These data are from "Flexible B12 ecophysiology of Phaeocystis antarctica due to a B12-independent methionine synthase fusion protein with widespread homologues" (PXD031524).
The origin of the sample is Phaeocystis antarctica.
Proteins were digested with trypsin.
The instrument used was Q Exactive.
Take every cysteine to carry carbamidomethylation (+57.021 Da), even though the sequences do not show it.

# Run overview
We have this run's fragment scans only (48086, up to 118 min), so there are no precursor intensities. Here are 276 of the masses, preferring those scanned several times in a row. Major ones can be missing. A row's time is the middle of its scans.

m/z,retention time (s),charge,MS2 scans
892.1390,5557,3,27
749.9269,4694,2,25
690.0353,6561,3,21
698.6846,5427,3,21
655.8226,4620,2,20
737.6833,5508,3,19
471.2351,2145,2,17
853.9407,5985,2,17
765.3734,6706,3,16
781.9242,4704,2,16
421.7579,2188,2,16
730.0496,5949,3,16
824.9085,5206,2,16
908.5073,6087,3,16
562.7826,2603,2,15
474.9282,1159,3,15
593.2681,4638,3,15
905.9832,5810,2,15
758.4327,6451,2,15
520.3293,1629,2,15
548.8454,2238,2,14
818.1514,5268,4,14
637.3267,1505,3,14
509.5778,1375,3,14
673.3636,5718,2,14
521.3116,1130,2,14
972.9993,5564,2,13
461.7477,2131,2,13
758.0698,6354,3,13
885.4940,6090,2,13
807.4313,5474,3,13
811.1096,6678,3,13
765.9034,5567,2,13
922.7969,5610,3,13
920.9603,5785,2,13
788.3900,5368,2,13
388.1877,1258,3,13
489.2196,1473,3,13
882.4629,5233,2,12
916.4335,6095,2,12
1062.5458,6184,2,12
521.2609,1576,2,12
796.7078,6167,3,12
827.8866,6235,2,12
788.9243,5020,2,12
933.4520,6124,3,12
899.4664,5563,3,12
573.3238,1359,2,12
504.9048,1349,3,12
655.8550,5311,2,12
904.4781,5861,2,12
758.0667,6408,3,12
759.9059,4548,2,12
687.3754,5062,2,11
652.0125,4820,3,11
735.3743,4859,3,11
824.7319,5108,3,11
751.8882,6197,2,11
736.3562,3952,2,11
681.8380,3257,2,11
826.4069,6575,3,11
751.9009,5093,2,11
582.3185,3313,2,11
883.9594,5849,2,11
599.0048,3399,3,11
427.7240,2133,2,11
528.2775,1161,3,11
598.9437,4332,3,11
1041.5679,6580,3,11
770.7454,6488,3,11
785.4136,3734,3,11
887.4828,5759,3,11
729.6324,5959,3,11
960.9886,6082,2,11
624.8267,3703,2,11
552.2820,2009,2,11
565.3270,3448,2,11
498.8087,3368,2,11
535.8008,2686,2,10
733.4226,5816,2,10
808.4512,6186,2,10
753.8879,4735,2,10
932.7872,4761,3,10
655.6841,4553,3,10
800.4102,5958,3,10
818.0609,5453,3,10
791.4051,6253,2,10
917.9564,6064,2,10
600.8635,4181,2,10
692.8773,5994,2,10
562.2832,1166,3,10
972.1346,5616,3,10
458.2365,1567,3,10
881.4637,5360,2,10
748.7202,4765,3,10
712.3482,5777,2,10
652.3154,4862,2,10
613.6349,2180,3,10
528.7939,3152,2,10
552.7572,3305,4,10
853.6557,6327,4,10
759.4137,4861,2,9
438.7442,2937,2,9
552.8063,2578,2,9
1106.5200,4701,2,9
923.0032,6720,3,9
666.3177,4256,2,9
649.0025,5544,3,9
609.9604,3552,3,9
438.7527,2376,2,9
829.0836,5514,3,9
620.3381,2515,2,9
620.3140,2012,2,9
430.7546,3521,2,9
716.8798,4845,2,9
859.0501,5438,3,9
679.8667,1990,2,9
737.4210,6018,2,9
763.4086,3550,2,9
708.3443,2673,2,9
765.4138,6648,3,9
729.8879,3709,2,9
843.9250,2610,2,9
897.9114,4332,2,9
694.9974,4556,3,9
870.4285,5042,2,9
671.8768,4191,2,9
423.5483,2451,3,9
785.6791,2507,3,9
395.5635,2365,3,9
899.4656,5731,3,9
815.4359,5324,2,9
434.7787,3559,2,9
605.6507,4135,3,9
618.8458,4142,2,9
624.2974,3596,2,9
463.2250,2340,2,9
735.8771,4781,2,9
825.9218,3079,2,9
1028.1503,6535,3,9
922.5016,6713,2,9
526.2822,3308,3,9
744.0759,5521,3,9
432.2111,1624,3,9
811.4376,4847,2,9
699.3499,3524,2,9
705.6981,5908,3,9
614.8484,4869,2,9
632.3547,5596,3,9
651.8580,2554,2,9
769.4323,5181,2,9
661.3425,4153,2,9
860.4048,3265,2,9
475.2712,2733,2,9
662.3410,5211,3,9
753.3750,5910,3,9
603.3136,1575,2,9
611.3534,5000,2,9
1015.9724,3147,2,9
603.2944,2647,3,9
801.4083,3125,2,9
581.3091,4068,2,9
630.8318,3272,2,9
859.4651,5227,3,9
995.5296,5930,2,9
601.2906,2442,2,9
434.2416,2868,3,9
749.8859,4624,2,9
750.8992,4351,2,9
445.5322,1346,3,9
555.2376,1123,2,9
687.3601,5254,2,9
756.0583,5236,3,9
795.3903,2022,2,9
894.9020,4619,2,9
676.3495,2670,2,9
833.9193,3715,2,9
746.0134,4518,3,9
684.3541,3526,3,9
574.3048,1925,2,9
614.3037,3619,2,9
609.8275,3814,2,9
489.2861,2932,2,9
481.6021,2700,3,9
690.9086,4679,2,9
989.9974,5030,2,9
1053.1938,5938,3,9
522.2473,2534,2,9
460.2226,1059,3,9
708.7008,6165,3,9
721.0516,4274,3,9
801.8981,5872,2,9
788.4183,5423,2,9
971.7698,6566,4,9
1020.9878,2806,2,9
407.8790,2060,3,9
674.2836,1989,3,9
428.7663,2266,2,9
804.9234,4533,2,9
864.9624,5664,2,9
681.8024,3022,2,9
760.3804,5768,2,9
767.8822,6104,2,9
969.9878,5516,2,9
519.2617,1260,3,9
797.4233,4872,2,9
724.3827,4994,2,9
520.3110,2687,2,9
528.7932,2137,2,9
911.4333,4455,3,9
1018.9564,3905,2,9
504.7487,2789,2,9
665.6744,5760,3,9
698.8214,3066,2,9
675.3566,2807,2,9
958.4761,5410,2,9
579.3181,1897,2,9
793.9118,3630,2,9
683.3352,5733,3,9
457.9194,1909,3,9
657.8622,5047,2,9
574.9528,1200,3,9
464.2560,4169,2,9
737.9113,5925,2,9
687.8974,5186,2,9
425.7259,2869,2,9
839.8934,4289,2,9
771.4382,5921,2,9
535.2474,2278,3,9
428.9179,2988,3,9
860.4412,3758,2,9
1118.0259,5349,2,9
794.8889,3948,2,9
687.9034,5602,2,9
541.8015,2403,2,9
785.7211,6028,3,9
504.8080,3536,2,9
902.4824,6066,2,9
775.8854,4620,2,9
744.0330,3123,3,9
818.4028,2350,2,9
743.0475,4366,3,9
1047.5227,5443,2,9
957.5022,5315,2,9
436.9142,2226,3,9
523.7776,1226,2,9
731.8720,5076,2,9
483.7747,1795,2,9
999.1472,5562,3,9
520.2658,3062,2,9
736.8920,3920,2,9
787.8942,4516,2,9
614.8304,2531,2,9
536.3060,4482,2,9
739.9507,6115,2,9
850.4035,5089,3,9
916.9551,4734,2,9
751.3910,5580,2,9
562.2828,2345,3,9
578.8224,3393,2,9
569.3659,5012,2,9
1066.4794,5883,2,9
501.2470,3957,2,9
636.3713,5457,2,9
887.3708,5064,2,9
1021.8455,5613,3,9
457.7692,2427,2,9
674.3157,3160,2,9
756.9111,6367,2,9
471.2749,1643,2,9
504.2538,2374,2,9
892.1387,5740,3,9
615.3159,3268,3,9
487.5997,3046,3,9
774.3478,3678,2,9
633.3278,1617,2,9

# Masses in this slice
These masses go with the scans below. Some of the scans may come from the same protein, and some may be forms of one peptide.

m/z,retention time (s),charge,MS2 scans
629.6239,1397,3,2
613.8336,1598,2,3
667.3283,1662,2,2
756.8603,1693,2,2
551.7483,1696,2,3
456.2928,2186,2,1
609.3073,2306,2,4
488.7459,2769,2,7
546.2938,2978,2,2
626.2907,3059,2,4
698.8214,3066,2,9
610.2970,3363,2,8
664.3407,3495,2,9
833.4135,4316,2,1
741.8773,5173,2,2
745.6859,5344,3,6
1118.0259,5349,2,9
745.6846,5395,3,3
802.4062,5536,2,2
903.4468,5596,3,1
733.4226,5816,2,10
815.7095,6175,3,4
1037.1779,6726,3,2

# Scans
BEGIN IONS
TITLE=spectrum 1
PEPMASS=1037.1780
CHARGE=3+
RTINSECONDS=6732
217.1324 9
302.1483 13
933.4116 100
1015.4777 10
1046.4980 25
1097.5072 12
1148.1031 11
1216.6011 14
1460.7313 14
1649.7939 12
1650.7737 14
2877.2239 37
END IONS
Peptide candidates:
1) EADGIPHPVPFDLFNPFGLLPEQSESEK - possible, 60%
Ion assignments:
933.41 y8
1046.50 y9
1216.60 y11
1460.73 y13
302.15 internal PFG
1649.79 b15

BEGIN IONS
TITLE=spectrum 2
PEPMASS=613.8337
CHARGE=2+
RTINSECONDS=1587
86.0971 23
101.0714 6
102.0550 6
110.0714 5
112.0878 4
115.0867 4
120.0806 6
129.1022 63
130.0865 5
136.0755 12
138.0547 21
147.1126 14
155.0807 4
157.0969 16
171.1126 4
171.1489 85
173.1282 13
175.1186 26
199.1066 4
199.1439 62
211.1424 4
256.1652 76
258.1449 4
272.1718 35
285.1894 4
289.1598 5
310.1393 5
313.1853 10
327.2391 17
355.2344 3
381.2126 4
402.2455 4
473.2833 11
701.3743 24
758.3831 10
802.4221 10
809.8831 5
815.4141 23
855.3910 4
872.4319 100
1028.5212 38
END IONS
Peptide candidates:
1) VVGVGGGGGNAINR - confident, 99%
Ion assignments:
872.43 y10
171.15 a2
256.17 b3
129.10 internal VG-28
199.14 b2
1028.52 y12
175.12 y1
701.37 y7
815.41 y9
86.10 imm L/I
327.24 a4
157.10 internal VG
473.28 y4
313.19 internal VGVG
758.38 y8
289.16 y2
402.25 y3
112.09 imm R-17
355.23 b4

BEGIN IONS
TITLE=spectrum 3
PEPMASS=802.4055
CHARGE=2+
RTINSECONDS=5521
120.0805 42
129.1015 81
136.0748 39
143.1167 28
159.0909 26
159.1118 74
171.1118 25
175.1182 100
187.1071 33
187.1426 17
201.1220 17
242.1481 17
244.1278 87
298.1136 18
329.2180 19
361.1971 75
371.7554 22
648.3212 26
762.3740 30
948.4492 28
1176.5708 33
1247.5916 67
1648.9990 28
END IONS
Peptide candidates:
1) SVGLADLWNGVTTDR - confident, 99%
Ion assignments:
175.12 y1
244.13 b3
159.11 a2
1247.59 y11
1176.57 y10
187.11 b2
762.37 y7
143.12 internal GL-28
948.45 y8
159.09 imm W
648.32 y6
171.11 internal GL
242.15 internal GLA
201.12 internal VT

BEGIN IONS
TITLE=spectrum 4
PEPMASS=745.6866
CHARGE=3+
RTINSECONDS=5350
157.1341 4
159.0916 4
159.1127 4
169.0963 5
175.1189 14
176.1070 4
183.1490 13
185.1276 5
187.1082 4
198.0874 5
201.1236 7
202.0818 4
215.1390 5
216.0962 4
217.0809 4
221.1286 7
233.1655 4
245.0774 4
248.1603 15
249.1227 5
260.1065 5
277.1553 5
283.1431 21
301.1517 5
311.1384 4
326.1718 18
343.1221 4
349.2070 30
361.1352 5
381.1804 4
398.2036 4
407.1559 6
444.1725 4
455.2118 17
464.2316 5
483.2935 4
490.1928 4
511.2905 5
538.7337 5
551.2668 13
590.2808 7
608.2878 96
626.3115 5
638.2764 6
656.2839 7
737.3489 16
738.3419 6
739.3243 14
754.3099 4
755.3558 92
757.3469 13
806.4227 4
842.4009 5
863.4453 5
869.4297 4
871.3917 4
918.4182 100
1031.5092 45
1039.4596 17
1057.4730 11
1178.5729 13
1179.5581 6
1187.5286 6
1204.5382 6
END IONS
Peptide candidates:
1) VSNPLDESNTFIYFGSDTTK - confident, 99%
Ion assignments:
918.42 y8
608.29 y6
755.36 b7
1031.51 y9
349.21 y3
283.14 b3-18
326.17 internal PLD
455.21 internal PLDE
1039.46 b10-18
737.35 b7-18
248.16 y2
551.27 y5
1178.57 y10
1057.47 b10
221.13 internal TF-28
590.28 y6-18
656.28 internal PLDESN
1204.54 b11
738.34 b7-17
407.16 internal FGSD
1187.53 b11-17
301.15 b3
626.31 b6
842.40 b8
277.16 internal IY
169.10 b2-18
198.09 internal NT-18
464.23 y4
249.12 internal TF
511.29 b5
361.14 internal GSDT
216.10 internal NT
381.18 b4-17
187.11 b2
245.08 internal DE
202.08 internal SN
217.08 internal ES
398.20 b4
311.14 internal YF
483.29 a5
159.11 a2

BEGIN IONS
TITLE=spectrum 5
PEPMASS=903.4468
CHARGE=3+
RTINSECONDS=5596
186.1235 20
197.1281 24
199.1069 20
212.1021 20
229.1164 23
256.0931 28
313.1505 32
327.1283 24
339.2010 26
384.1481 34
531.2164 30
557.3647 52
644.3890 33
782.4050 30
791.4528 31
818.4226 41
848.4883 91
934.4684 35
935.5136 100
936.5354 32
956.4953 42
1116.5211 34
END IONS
Peptide candidates:
1) GDTAGFPVAADAPNTQM(+15.99)LSGFSPSLLK - possible, 60%
Ion assignments:
935.51 y9
848.49 y8
557.36 y5
818.42 y15^2+
384.15 b5-18
644.39 y6
313.15 internal PNT
791.45 y7
531.22 b6-18
256.09 b3-18
339.20 internal PVAA
197.13 internal PV
327.13 b4-18
212.10 internal PN

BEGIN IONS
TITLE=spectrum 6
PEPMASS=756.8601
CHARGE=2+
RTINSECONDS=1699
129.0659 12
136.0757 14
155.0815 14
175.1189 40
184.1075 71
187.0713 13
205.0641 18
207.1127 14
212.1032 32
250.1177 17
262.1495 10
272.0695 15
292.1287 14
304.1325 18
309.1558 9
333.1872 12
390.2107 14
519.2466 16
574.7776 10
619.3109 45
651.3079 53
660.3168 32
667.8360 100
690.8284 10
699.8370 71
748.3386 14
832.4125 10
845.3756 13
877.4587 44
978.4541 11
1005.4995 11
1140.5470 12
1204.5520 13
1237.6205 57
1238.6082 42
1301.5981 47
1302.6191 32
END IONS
Peptide candidates:
1) NPPGPEEM(+15.99)QALASR - probable, 90%
Ion assignments:
667.84 y13-64^2+
699.84 y13^2+
184.11 a2
1237.62 y12-64
651.31 y12^2+
1301.60 y12
619.31 y12-64^2+
175.12 y1
212.10 b2
292.13 b3-17
748.34 p-17^2+
155.08 internal PG
1204.55 y11
333.19 y3
690.83 y13-18^2+
262.15 y2
309.16 b3

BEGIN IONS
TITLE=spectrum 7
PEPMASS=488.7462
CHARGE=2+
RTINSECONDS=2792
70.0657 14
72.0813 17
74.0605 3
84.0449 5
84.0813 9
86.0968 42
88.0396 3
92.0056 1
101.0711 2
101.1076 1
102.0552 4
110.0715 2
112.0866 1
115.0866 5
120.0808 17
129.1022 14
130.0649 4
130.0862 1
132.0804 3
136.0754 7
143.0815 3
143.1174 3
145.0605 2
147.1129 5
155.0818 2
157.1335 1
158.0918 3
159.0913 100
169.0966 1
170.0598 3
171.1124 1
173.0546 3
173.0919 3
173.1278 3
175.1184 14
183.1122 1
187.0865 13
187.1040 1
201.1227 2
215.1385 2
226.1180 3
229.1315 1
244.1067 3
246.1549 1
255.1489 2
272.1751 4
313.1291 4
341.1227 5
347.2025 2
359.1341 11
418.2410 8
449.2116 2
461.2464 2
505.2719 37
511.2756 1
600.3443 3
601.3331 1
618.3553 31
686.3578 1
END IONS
Peptide candidates:
1) DGWLSATAR - confident, 99%
Ion assignments:
159.09 imm W
86.10 imm L/I
505.27 y5
618.36 y6
175.12 y1
359.13 b3
418.24 y4
341.12 b3-18
244.11 internal GW
600.34 y6-18
74.06 imm T
158.09 y1-17
88.04 a1
173.13 internal LS-28
173.09 internal AT
173.05 b2
347.20 y3
201.12 internal LS
145.06 a2
155.08 internal AT-18
229.13 y2-17
112.09 imm R-17
246.15 y2
183.11 internal LS-18
601.33 y6-17

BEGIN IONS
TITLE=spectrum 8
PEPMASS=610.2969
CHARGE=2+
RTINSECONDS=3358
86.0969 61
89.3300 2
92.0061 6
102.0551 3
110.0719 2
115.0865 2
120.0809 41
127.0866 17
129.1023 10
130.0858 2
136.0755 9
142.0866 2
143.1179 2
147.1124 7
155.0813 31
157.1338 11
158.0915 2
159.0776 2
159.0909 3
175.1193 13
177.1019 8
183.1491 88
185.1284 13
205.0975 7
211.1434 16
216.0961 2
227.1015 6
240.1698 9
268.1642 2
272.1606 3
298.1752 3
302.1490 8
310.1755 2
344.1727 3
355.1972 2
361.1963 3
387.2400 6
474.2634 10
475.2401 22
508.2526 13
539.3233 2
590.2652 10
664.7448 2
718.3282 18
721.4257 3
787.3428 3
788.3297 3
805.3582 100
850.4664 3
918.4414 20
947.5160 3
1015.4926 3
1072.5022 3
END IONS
Peptide candidates:
1) FGPISQDNWR - confident, 99%
Ion assignments:
805.36 y6
183.15 internal PI-28
86.10 imm L/I
120.08 imm F
155.08 internal GP
475.24 y3
918.44 y7
718.33 y5
127.09 internal GP-28
211.14 internal PI
175.12 y1
508.25 y8^2+
590.27 y4
302.15 b3
177.10 a2
205.10 b2
361.20 y2
788.33 y6-17
159.09 imm W
1072.50 y9
1015.49 y8
298.18 internal PIS
787.34 y6-18
344.17 y2-17
158.09 y1-17
216.10 internal SQ
268.16 internal GPI
355.20 internal GPIS

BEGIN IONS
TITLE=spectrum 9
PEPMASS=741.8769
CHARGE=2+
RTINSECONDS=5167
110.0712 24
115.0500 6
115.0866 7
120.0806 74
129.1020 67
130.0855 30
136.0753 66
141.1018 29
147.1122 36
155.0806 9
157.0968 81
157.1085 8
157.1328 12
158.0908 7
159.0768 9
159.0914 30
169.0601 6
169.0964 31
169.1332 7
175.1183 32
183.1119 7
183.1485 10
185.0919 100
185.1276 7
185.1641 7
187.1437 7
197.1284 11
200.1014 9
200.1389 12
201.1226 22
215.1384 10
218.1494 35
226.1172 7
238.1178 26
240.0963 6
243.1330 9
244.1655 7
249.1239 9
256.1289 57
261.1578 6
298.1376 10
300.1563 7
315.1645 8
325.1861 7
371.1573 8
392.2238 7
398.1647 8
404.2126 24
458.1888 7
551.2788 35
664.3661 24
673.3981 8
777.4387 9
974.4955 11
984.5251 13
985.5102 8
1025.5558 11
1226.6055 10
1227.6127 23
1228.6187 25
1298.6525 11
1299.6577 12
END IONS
Peptide candidates:
1) SPASDTFIIFGEAK - confident, 99%
Ion assignments:
185.09 b2
157.10 a2
120.08 imm F
129.10 y1-18
256.13 b3
147.11 y1
218.15 y2
551.28 y5
169.10 internal PA
130.09 y1-17
141.10 internal PA-28
238.12 b3-18
1228.62 y11 M+1
664.37 y6
404.21 y4
1227.61 y11
201.12 y2-17
200.14 y2-18
1299.66 y12 M+1
1025.56 y9
1298.65 y12
159.08 internal AS
249.12 internal TF
777.44 y7
371.16 internal PASD
458.19 b5
261.16 internal FI

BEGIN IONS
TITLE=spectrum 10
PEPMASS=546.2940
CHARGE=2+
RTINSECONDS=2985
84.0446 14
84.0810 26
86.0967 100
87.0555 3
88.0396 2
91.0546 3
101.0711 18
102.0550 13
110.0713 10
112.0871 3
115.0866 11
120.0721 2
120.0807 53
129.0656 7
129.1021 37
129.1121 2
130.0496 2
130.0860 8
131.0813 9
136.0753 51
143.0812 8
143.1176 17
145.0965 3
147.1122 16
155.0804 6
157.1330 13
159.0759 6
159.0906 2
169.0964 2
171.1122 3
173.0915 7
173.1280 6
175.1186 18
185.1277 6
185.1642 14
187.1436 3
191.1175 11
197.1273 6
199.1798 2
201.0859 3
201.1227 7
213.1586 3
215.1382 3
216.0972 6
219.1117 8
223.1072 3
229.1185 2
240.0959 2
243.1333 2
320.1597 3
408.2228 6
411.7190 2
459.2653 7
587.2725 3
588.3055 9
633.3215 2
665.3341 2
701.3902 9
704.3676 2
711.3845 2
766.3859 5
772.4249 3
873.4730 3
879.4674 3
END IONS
Peptide candidates:
1) FATALEAVGGR - confident, 99%
Ion assignments:
86.10 imm L/I
120.08 imm F
175.12 y1
84.04 imm E-18
102.06 imm E
191.12 a2
588.31 y6
701.39 y7
219.11 b2
459.27 y5
112.09 imm R-17
772.42 y8
873.47 y9
320.16 b3
704.37 b7
633.32 b6
129.11 imm R

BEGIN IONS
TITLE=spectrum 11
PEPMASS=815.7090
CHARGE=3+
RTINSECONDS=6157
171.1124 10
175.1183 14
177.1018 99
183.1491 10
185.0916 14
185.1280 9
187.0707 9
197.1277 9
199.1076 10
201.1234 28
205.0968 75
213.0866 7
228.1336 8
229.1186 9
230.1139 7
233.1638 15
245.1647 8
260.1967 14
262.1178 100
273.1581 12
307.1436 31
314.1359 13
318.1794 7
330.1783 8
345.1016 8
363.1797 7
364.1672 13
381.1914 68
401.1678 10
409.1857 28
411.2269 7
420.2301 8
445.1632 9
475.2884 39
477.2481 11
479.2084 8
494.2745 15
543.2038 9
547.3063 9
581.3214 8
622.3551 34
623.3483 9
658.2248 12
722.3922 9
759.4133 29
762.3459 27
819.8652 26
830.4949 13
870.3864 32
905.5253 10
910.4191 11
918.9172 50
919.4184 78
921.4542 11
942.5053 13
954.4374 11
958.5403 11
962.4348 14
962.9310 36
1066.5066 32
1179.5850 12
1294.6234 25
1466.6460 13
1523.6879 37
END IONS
Peptide candidates:
1) GFGFISPTDGGDDLFCHFSQIK - confident, 99%
Ion assignments:
262.12 b3
177.10 a2
919.42 y16^2+ M+1
205.10 b2
381.19 a4
918.92 y16^2+
475.29 y4
1523.69 y13
622.36 y5
1066.51 y8
870.39 y15^2+
759.41 y6
409.19 b4
201.12 internal IS
762.35 y13^2+
819.87 y14^2+
1294.62 y10
962.43 y17^2+
260.20 y2
185.09 internal SP
314.14 internal PTD
1179.59 y9
199.11 internal PT
401.17 internal SPTD
171.11 internal PT-28
229.12 internal DL
543.20 internal PTDGGD
445.16 internal FCH
345.10 internal DGGD
318.18 internal GFI

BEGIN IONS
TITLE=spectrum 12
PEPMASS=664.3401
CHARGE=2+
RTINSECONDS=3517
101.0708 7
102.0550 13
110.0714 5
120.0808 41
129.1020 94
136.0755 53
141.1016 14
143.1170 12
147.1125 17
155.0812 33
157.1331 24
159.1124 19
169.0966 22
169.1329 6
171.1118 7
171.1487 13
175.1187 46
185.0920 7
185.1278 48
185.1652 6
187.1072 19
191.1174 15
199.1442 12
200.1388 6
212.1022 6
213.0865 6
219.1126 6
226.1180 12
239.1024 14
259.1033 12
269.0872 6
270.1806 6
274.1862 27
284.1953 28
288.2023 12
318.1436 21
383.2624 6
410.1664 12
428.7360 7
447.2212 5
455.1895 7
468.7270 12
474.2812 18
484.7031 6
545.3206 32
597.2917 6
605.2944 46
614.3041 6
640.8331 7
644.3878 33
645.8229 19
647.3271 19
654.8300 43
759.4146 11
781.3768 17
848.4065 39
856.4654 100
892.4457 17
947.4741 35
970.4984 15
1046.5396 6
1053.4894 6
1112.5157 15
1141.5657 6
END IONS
Peptide candidates:
1) VSGNNPDVAWLR - confident, 99%
Ion assignments:
856.47 y7
175.12 y1
644.39 y5
545.32 y4
169.10 b2-18
187.11 b2
159.11 a2
474.28 y3
288.20 y2
226.12 b3-18
259.10 internal SGN
759.41 y6
428.74 y7^2+
455.19 b5-17
1141.57 y10

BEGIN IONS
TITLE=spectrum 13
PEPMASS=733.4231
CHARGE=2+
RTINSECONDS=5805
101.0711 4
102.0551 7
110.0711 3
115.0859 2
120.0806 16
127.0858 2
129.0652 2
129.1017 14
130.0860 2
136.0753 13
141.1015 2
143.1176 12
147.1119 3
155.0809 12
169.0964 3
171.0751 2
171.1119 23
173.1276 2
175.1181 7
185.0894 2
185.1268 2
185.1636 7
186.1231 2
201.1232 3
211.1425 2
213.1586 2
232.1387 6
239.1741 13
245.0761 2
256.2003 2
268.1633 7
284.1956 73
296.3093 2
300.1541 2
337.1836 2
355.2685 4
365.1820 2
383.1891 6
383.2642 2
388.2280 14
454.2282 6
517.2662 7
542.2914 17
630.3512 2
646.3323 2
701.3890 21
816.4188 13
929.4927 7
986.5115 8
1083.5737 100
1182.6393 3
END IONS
Peptide candidates:
1) GLIVPGLDAIEGVGR - confident, 99%
Ion assignments:
1083.57 y11
284.20 b3
171.11 b2
701.39 y7
542.29 y11^2+
388.23 y4
816.42 y8
143.12 a2
155.08 internal PG
986.51 y10
929.49 y9
185.16 internal IV-28
268.16 internal PGL
175.12 y1
102.06 imm E
517.27 y5
383.19 internal PGLD
232.14 y2
454.23 internal PGLDA
355.27 a4
1182.64 y12
630.35 y6
213.16 internal IV
383.26 b4
256.20 a3
185.13 internal AI
300.15 internal LDA
127.09 internal PG-28

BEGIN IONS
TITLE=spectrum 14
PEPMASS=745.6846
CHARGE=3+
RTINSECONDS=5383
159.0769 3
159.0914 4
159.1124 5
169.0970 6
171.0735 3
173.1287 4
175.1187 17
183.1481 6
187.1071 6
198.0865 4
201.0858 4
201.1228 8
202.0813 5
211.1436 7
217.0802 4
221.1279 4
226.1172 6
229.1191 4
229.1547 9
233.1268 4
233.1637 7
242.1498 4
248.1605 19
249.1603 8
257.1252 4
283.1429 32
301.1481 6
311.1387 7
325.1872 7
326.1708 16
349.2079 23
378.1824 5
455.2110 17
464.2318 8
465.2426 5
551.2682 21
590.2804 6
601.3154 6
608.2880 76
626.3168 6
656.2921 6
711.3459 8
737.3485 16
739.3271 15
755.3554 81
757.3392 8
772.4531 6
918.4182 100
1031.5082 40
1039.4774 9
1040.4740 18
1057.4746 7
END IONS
The same precursor as scan 4. Shared peaks include scan 4's b10, y2, y3, y4, y5, y6, y8 and y9.
Peptide candidates:
1) VSNPLDESNTFIYFGSDTTK - confident, 99%
Ion assignments:
918.42 y8
755.36 b7
608.29 y6
1031.51 y9
283.14 b3-18
349.21 y3
551.27 y5
248.16 y2
455.21 internal PLDE
326.17 internal PLD
737.35 b7-18
1039.48 b10-18
201.12 internal LD-28
464.23 y4
311.14 internal YF
1057.47 b10
211.14 internal PL
325.19 internal NPL
656.29 internal PLDESN
301.15 b3
626.32 b6
187.11 b2
590.28 y6-18
169.10 b2-18
183.15 internal PL-28
202.08 internal SN
159.11 a2
378.18 y7^2+
217.08 internal ES
229.12 internal LD

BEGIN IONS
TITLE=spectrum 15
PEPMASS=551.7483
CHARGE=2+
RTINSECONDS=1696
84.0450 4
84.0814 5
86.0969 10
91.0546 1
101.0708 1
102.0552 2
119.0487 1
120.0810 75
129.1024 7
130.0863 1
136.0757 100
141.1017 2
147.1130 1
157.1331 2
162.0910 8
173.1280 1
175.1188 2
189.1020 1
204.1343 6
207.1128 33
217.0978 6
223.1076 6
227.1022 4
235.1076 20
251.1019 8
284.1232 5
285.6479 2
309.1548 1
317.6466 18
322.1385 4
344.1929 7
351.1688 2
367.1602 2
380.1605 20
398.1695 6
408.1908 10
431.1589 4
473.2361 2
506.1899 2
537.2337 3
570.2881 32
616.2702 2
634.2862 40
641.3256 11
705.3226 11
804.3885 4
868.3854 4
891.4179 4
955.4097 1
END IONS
Peptide candidates:
1) FSYAPEGM(+15.99)GK - confident, 99%
Ion assignments:
136.08 imm Y
120.08 imm F
634.29 y6
207.11 a2
570.29 y6-64
380.16 b3-18
235.11 b2
317.65 y6^2+
641.33 y7-64
705.32 y7
408.19 y4
251.10 internal SY
344.19 y4-64
129.10 y1-18
223.11 internal SY-28
217.10 b2-18
398.17 b3
204.13 y2
84.08 imm K-17
284.12 internal PEG
431.16 internal PEGM(+15.99)
804.39 y8-64
84.05 imm E-18
891.42 y9-64
227.10 internal PE
868.39 y8
322.14 internal SYA
537.23 y5
102.06 imm E
616.27 y6-18
285.65 y6-64^2+
351.17 y3
473.24 y5-64
147.11 y1
955.41 y9
130.09 y1-17

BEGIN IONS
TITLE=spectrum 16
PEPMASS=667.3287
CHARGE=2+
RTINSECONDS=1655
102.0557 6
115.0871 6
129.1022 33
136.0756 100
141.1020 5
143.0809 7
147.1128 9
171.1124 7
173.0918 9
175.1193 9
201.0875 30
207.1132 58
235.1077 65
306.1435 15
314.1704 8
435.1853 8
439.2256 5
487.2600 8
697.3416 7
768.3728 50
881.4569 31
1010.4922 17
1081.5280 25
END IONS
Peptide candidates: none found

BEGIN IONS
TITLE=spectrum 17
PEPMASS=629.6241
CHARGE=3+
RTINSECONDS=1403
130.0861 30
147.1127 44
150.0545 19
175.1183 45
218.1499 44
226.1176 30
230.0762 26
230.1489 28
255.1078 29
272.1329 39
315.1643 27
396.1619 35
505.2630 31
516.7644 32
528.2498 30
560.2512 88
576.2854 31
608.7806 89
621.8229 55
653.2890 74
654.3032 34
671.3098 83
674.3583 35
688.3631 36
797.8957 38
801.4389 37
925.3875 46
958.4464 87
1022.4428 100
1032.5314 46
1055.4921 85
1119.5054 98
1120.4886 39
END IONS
Peptide candidates:
1) GGGGAGGVTGPPPDGM(+15.99)TEGTAK - probable, 90%
Ion assignments:
1022.44 y10
1119.51 y11
608.78 y12^2+
560.25 y11^2+
958.45 y10-64
671.31 b10
925.39 y9
147.11 y1
218.15 y2
396.16 b7-18
505.26 y5
528.25 y11-64^2+
130.09 y1-17
315.16 internal GGVT

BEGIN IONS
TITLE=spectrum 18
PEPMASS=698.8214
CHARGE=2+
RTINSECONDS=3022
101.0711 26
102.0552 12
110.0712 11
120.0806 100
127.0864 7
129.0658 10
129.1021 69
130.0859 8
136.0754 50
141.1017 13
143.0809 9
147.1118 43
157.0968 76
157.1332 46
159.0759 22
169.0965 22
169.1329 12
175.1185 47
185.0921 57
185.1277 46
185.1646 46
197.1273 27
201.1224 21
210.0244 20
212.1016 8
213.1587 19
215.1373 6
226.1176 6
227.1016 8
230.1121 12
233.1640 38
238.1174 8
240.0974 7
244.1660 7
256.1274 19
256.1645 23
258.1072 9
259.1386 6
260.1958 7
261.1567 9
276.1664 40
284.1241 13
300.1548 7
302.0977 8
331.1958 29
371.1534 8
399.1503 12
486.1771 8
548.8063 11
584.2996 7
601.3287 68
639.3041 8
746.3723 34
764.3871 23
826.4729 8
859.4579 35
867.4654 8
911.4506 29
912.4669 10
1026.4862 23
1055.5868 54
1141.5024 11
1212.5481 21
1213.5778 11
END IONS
Peptide candidates:
1) SPADDFYPVETR - confident, 99%
Ion assignments:
120.08 imm F
157.10 a2
601.33 y5
185.09 b2
136.08 imm Y
175.12 y1
276.17 y2
746.37 y6-18
911.45 y7
197.13 internal PV
1026.49 y8
764.39 y6
169.10 internal PA
1212.55 y10
256.13 b3
284.12 internal PAD
141.10 internal PA-28
102.06 imm E
169.13 internal PV-28
399.15 internal PADD
1141.50 y9
238.12 b3-18
302.10 internal ADD
371.15 b4
486.18 b5
584.30 y5-17
259.14 y2-17

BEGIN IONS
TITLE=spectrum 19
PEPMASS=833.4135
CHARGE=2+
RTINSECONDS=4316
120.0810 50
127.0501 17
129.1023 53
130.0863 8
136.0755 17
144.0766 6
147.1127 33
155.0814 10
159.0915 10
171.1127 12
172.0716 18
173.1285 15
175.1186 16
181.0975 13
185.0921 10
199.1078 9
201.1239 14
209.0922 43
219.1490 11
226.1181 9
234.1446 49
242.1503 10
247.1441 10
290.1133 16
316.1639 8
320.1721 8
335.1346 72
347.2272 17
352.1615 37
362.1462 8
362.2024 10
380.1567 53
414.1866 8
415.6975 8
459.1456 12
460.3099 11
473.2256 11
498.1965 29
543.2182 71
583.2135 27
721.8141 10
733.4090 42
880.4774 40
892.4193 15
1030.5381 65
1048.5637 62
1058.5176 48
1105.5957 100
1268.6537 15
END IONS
Peptide candidates:
1) EPGNYGPAFGSELLSK - confident, 99%
Ion assignments:
1105.60 y11
335.13 internal GNY
543.22 b5-18
1048.56 y10
129.10 y1-18
380.16 b4-18
120.08 imm F
234.14 y2
209.09 b2-18
733.41 y7
880.48 y8
147.11 y1
172.07 internal GN
347.23 y3
136.08 imm Y
173.13 internal LS-28
1268.65 y12
201.12 internal LS
460.31 y4
155.08 internal PG
226.12 internal GPA
199.11 a2
316.16 internal PAF
130.09 y1-17
144.08 internal GN-28

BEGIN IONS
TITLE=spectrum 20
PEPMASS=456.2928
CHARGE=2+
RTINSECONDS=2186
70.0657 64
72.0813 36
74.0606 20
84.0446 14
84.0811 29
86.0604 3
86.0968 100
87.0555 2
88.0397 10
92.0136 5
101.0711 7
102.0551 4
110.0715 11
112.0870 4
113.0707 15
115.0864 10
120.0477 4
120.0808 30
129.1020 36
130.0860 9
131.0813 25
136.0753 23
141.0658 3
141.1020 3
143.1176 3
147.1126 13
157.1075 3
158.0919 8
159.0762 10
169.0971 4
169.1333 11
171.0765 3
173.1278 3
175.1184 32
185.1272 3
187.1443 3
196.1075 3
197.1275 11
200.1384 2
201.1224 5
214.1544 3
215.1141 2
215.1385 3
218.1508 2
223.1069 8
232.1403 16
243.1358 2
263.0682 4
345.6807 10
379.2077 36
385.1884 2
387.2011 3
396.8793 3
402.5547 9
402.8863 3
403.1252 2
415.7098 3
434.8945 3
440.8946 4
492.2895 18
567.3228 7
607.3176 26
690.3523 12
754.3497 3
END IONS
Peptide candidates: no peptide assigned

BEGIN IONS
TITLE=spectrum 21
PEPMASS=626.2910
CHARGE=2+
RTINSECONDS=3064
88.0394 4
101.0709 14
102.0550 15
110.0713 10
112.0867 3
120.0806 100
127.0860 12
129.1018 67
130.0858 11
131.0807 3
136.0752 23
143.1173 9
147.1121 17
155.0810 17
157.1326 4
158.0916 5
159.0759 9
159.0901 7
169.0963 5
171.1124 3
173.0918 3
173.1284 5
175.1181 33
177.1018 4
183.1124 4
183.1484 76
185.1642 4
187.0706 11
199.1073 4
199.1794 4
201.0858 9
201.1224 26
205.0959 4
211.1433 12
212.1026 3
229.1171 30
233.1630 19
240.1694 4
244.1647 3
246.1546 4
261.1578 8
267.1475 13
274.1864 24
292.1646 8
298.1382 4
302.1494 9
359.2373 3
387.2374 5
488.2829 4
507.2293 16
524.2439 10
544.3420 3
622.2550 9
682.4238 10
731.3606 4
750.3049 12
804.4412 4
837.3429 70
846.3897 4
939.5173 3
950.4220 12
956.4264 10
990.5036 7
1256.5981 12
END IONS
Compared with scan 8, the neutral mass is about 31.99 Da heavier. Shared peaks include that scan's b2, b3 and y1. Moved by the same mass, divided by the ion's charge: scan 8's y3 to 507.23, y4 to 622.26, y6 to 837.34, y7 to 950.42, y8^2+ to 524.24.
Peptide candidates:
1) FGPISQDNW(+31.99)R - probable, 90%
Ion assignments:
120.08 imm F
837.34 y6
175.12 y1
507.23 y3
101.07 imm Q
950.42 y7
524.24 y8^2+
302.15 b3
622.26 y4
159.09 imm W
158.09 y1-17
88.04 imm D
177.10 a2
205.10 b2
112.09 imm R-17

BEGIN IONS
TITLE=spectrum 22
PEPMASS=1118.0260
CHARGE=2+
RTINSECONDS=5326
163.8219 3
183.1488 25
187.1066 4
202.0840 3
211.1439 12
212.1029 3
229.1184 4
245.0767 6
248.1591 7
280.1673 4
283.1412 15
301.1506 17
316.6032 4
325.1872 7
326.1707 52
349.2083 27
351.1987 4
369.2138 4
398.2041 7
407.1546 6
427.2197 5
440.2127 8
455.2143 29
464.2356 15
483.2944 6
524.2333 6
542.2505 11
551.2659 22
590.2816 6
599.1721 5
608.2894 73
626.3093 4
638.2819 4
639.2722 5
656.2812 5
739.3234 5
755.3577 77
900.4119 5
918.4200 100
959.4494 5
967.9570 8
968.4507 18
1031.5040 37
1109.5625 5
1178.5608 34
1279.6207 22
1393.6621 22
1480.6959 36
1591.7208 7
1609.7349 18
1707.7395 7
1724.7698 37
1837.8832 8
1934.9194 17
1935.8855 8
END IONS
Same neutral mass as scan 4, in a different charge state and at about the same time. Recurring here: that scan's b7, y2, y3, y4, y5, y6, y8 and y9.
Peptide candidates:
1) VSNPLDESNTFIYFGSDTTK - confident, 99%
Ion assignments:
918.42 y8
755.36 b7
608.29 y6
326.17 internal PLD
1031.50 y9
1724.77 y15
1480.70 b13
455.21 internal PLDE
349.21 y3
183.15 internal PL-28
1393.66 y12
551.27 y5
1279.62 y11
1609.73 y14
301.15 b3
1934.92 y17
464.24 y4
283.14 b3-18
211.14 internal PL
440.21 internal NPLD
967.96 y17^2+
325.19 internal NPL
398.20 b4
1591.72 y14-18
248.16 y2
1707.74 y15-17
590.28 y6-18
407.15 internal FGSD
245.08 internal DE
959.45 y17-17^2+
900.41 y8-18
626.31 b6
187.11 b2
229.12 internal LD
212.10 internal NP
202.08 internal SN

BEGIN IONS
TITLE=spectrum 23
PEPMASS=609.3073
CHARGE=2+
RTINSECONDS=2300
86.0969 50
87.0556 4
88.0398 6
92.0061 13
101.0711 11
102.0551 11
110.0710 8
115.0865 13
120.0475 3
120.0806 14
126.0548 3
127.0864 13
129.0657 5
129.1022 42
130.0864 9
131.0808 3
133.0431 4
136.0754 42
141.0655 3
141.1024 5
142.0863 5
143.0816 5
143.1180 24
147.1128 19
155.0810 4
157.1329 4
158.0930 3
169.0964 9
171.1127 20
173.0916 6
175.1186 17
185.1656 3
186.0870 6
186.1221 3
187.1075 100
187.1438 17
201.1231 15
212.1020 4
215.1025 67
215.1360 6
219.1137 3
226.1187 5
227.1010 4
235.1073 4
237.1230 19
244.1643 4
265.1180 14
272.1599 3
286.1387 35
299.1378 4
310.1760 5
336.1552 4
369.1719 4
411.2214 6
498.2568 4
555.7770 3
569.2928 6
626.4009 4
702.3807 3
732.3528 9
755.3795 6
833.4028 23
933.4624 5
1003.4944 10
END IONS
Peptide candidates:
1) DVAVTYASTYK - confident, 99%
Ion assignments:
187.11 a2
215.10 b2
129.10 y1-18
136.08 imm Y
286.14 b3
143.12 internal VA-28
833.40 y7
171.11 internal VA
237.12 internal TY-28
147.11 y1
201.12 internal VT
265.12 internal TY
732.35 y6
130.09 y1-17
88.04 a1
411.22 y3
569.29 y5
310.18 y2
336.16 internal TYA
235.11 internal YA
498.26 y4
272.16 internal AVT

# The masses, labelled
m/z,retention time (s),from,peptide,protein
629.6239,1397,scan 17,GGGGAGGVTGPPPDGM(+15.99)TEGTAK,CSD domain-containing protein (A0A7S0E1C4)
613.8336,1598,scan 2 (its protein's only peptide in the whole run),VVGVGGGGGNAINR,Tubulin/FtsZ GTPase domain-containing protein (A0A7S0HLG6) (rests on one peptide)
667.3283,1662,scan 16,not assigned,-
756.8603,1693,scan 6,NPPGPEEM(+15.99)QALASR,eIF3a PCI domain-containing protein (A0A7S0EDE4)
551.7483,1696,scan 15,FSYAPEGM(+15.99)GK,Uncharacterized protein (A0A7S0F3K9)
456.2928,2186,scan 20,not assigned,-
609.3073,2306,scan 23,DVAVTYASTYK,VCBS repeat-containing protein (A0A7S0EZN5)
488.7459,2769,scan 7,DGWLSATAR,VCBS repeat-containing protein (A0A7S0EZN5)
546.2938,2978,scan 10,FATALEAVGGR,eIF3a PCI domain-containing protein (A0A7S0EDE4)
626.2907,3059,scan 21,FGPISQDNW(+31.99)R,VCBS repeat-containing protein (A0A7S0EZN5)
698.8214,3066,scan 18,SPADDFYPVETR,VCBS repeat-containing protein (A0A7S0EZN5)
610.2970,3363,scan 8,FGPISQDNWR,VCBS repeat-containing protein (A0A7S0EZN5)
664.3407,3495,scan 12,VSGNNPDVAWLR,Uncharacterized protein (A0A7S0F3K9)
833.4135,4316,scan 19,EPGNYGPAFGSELLSK,Uncharacterized protein (A0A7S0F3K9)
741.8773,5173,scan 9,SPASDTFIIFGEAK,NAC-A/B domain-containing protein (A0A7S0I6J4)
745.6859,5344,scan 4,VSNPLDESNTFIYFGSDTTK,VCBS repeat-containing protein (A0A7S0EZN5)
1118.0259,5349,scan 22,VSNPLDESNTFIYFGSDTTK,VCBS repeat-containing protein (A0A7S0EZN5)
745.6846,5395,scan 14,VSNPLDESNTFIYFGSDTTK,VCBS repeat-containing protein (A0A7S0EZN5)
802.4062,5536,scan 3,SVGLADLWNGVTTDR,Uncharacterized protein (A0A7S0F3K9)
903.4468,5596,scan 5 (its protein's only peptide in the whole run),GDTAGFPVAADAPNTQM(+15.99)LSGFSPSLLK (uncertain),"DUF7788 domain-containing protein (A0A7S0E7H7), if the peptide is right (rests on one peptide)"
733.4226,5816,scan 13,GLIVPGLDAIEGVGR,"Chlorophyll a-b binding protein, chloroplastic (A0A7S0HAK3)"
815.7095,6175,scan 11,GFGFISPTDGGDDLFCHFSQIK,CSD domain-containing protein (A0A7S0E1C4)
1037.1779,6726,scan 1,EADGIPHPVPFDLFNPFGLLPEQSESEK (uncertain),"Chlorophyll a-b binding protein, chloroplastic (A0A7S0HAK3), if the peptide is right"

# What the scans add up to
- Scans 3, 12, 15 and 19: 4 peptides of Uncharacterized protein (PANT1444_LOCUS16508, A0A7S0F3K9). These scans cover residues 69-78, 122-133 and 199-229 of its 271 residues.
- Scans 4, 7, 8, 14, 18, 21, 22 and 23: 5 peptides of VCBS repeat-containing protein (PANT1444_LOCUS15376, A0A7S0EZN5). These scans cover residues 153-172, 210-220, 239-247, 249-258 and 364-375 of its 376 residues.
- Scans 6 and 10: 2 peptides of eIF3a PCI domain-containing protein (PANT1444_LOCUS7177, A0A7S0EDE4). These scans cover residues 327-340 and 526-536 of its 956 residues.
- Scans 11 and 17: 2 peptides of CSD domain-containing protein (PANT1444_LOCUS2138, A0A7S0E1C4). These scans cover residues 40-61 and 68-89 of its 138 residues.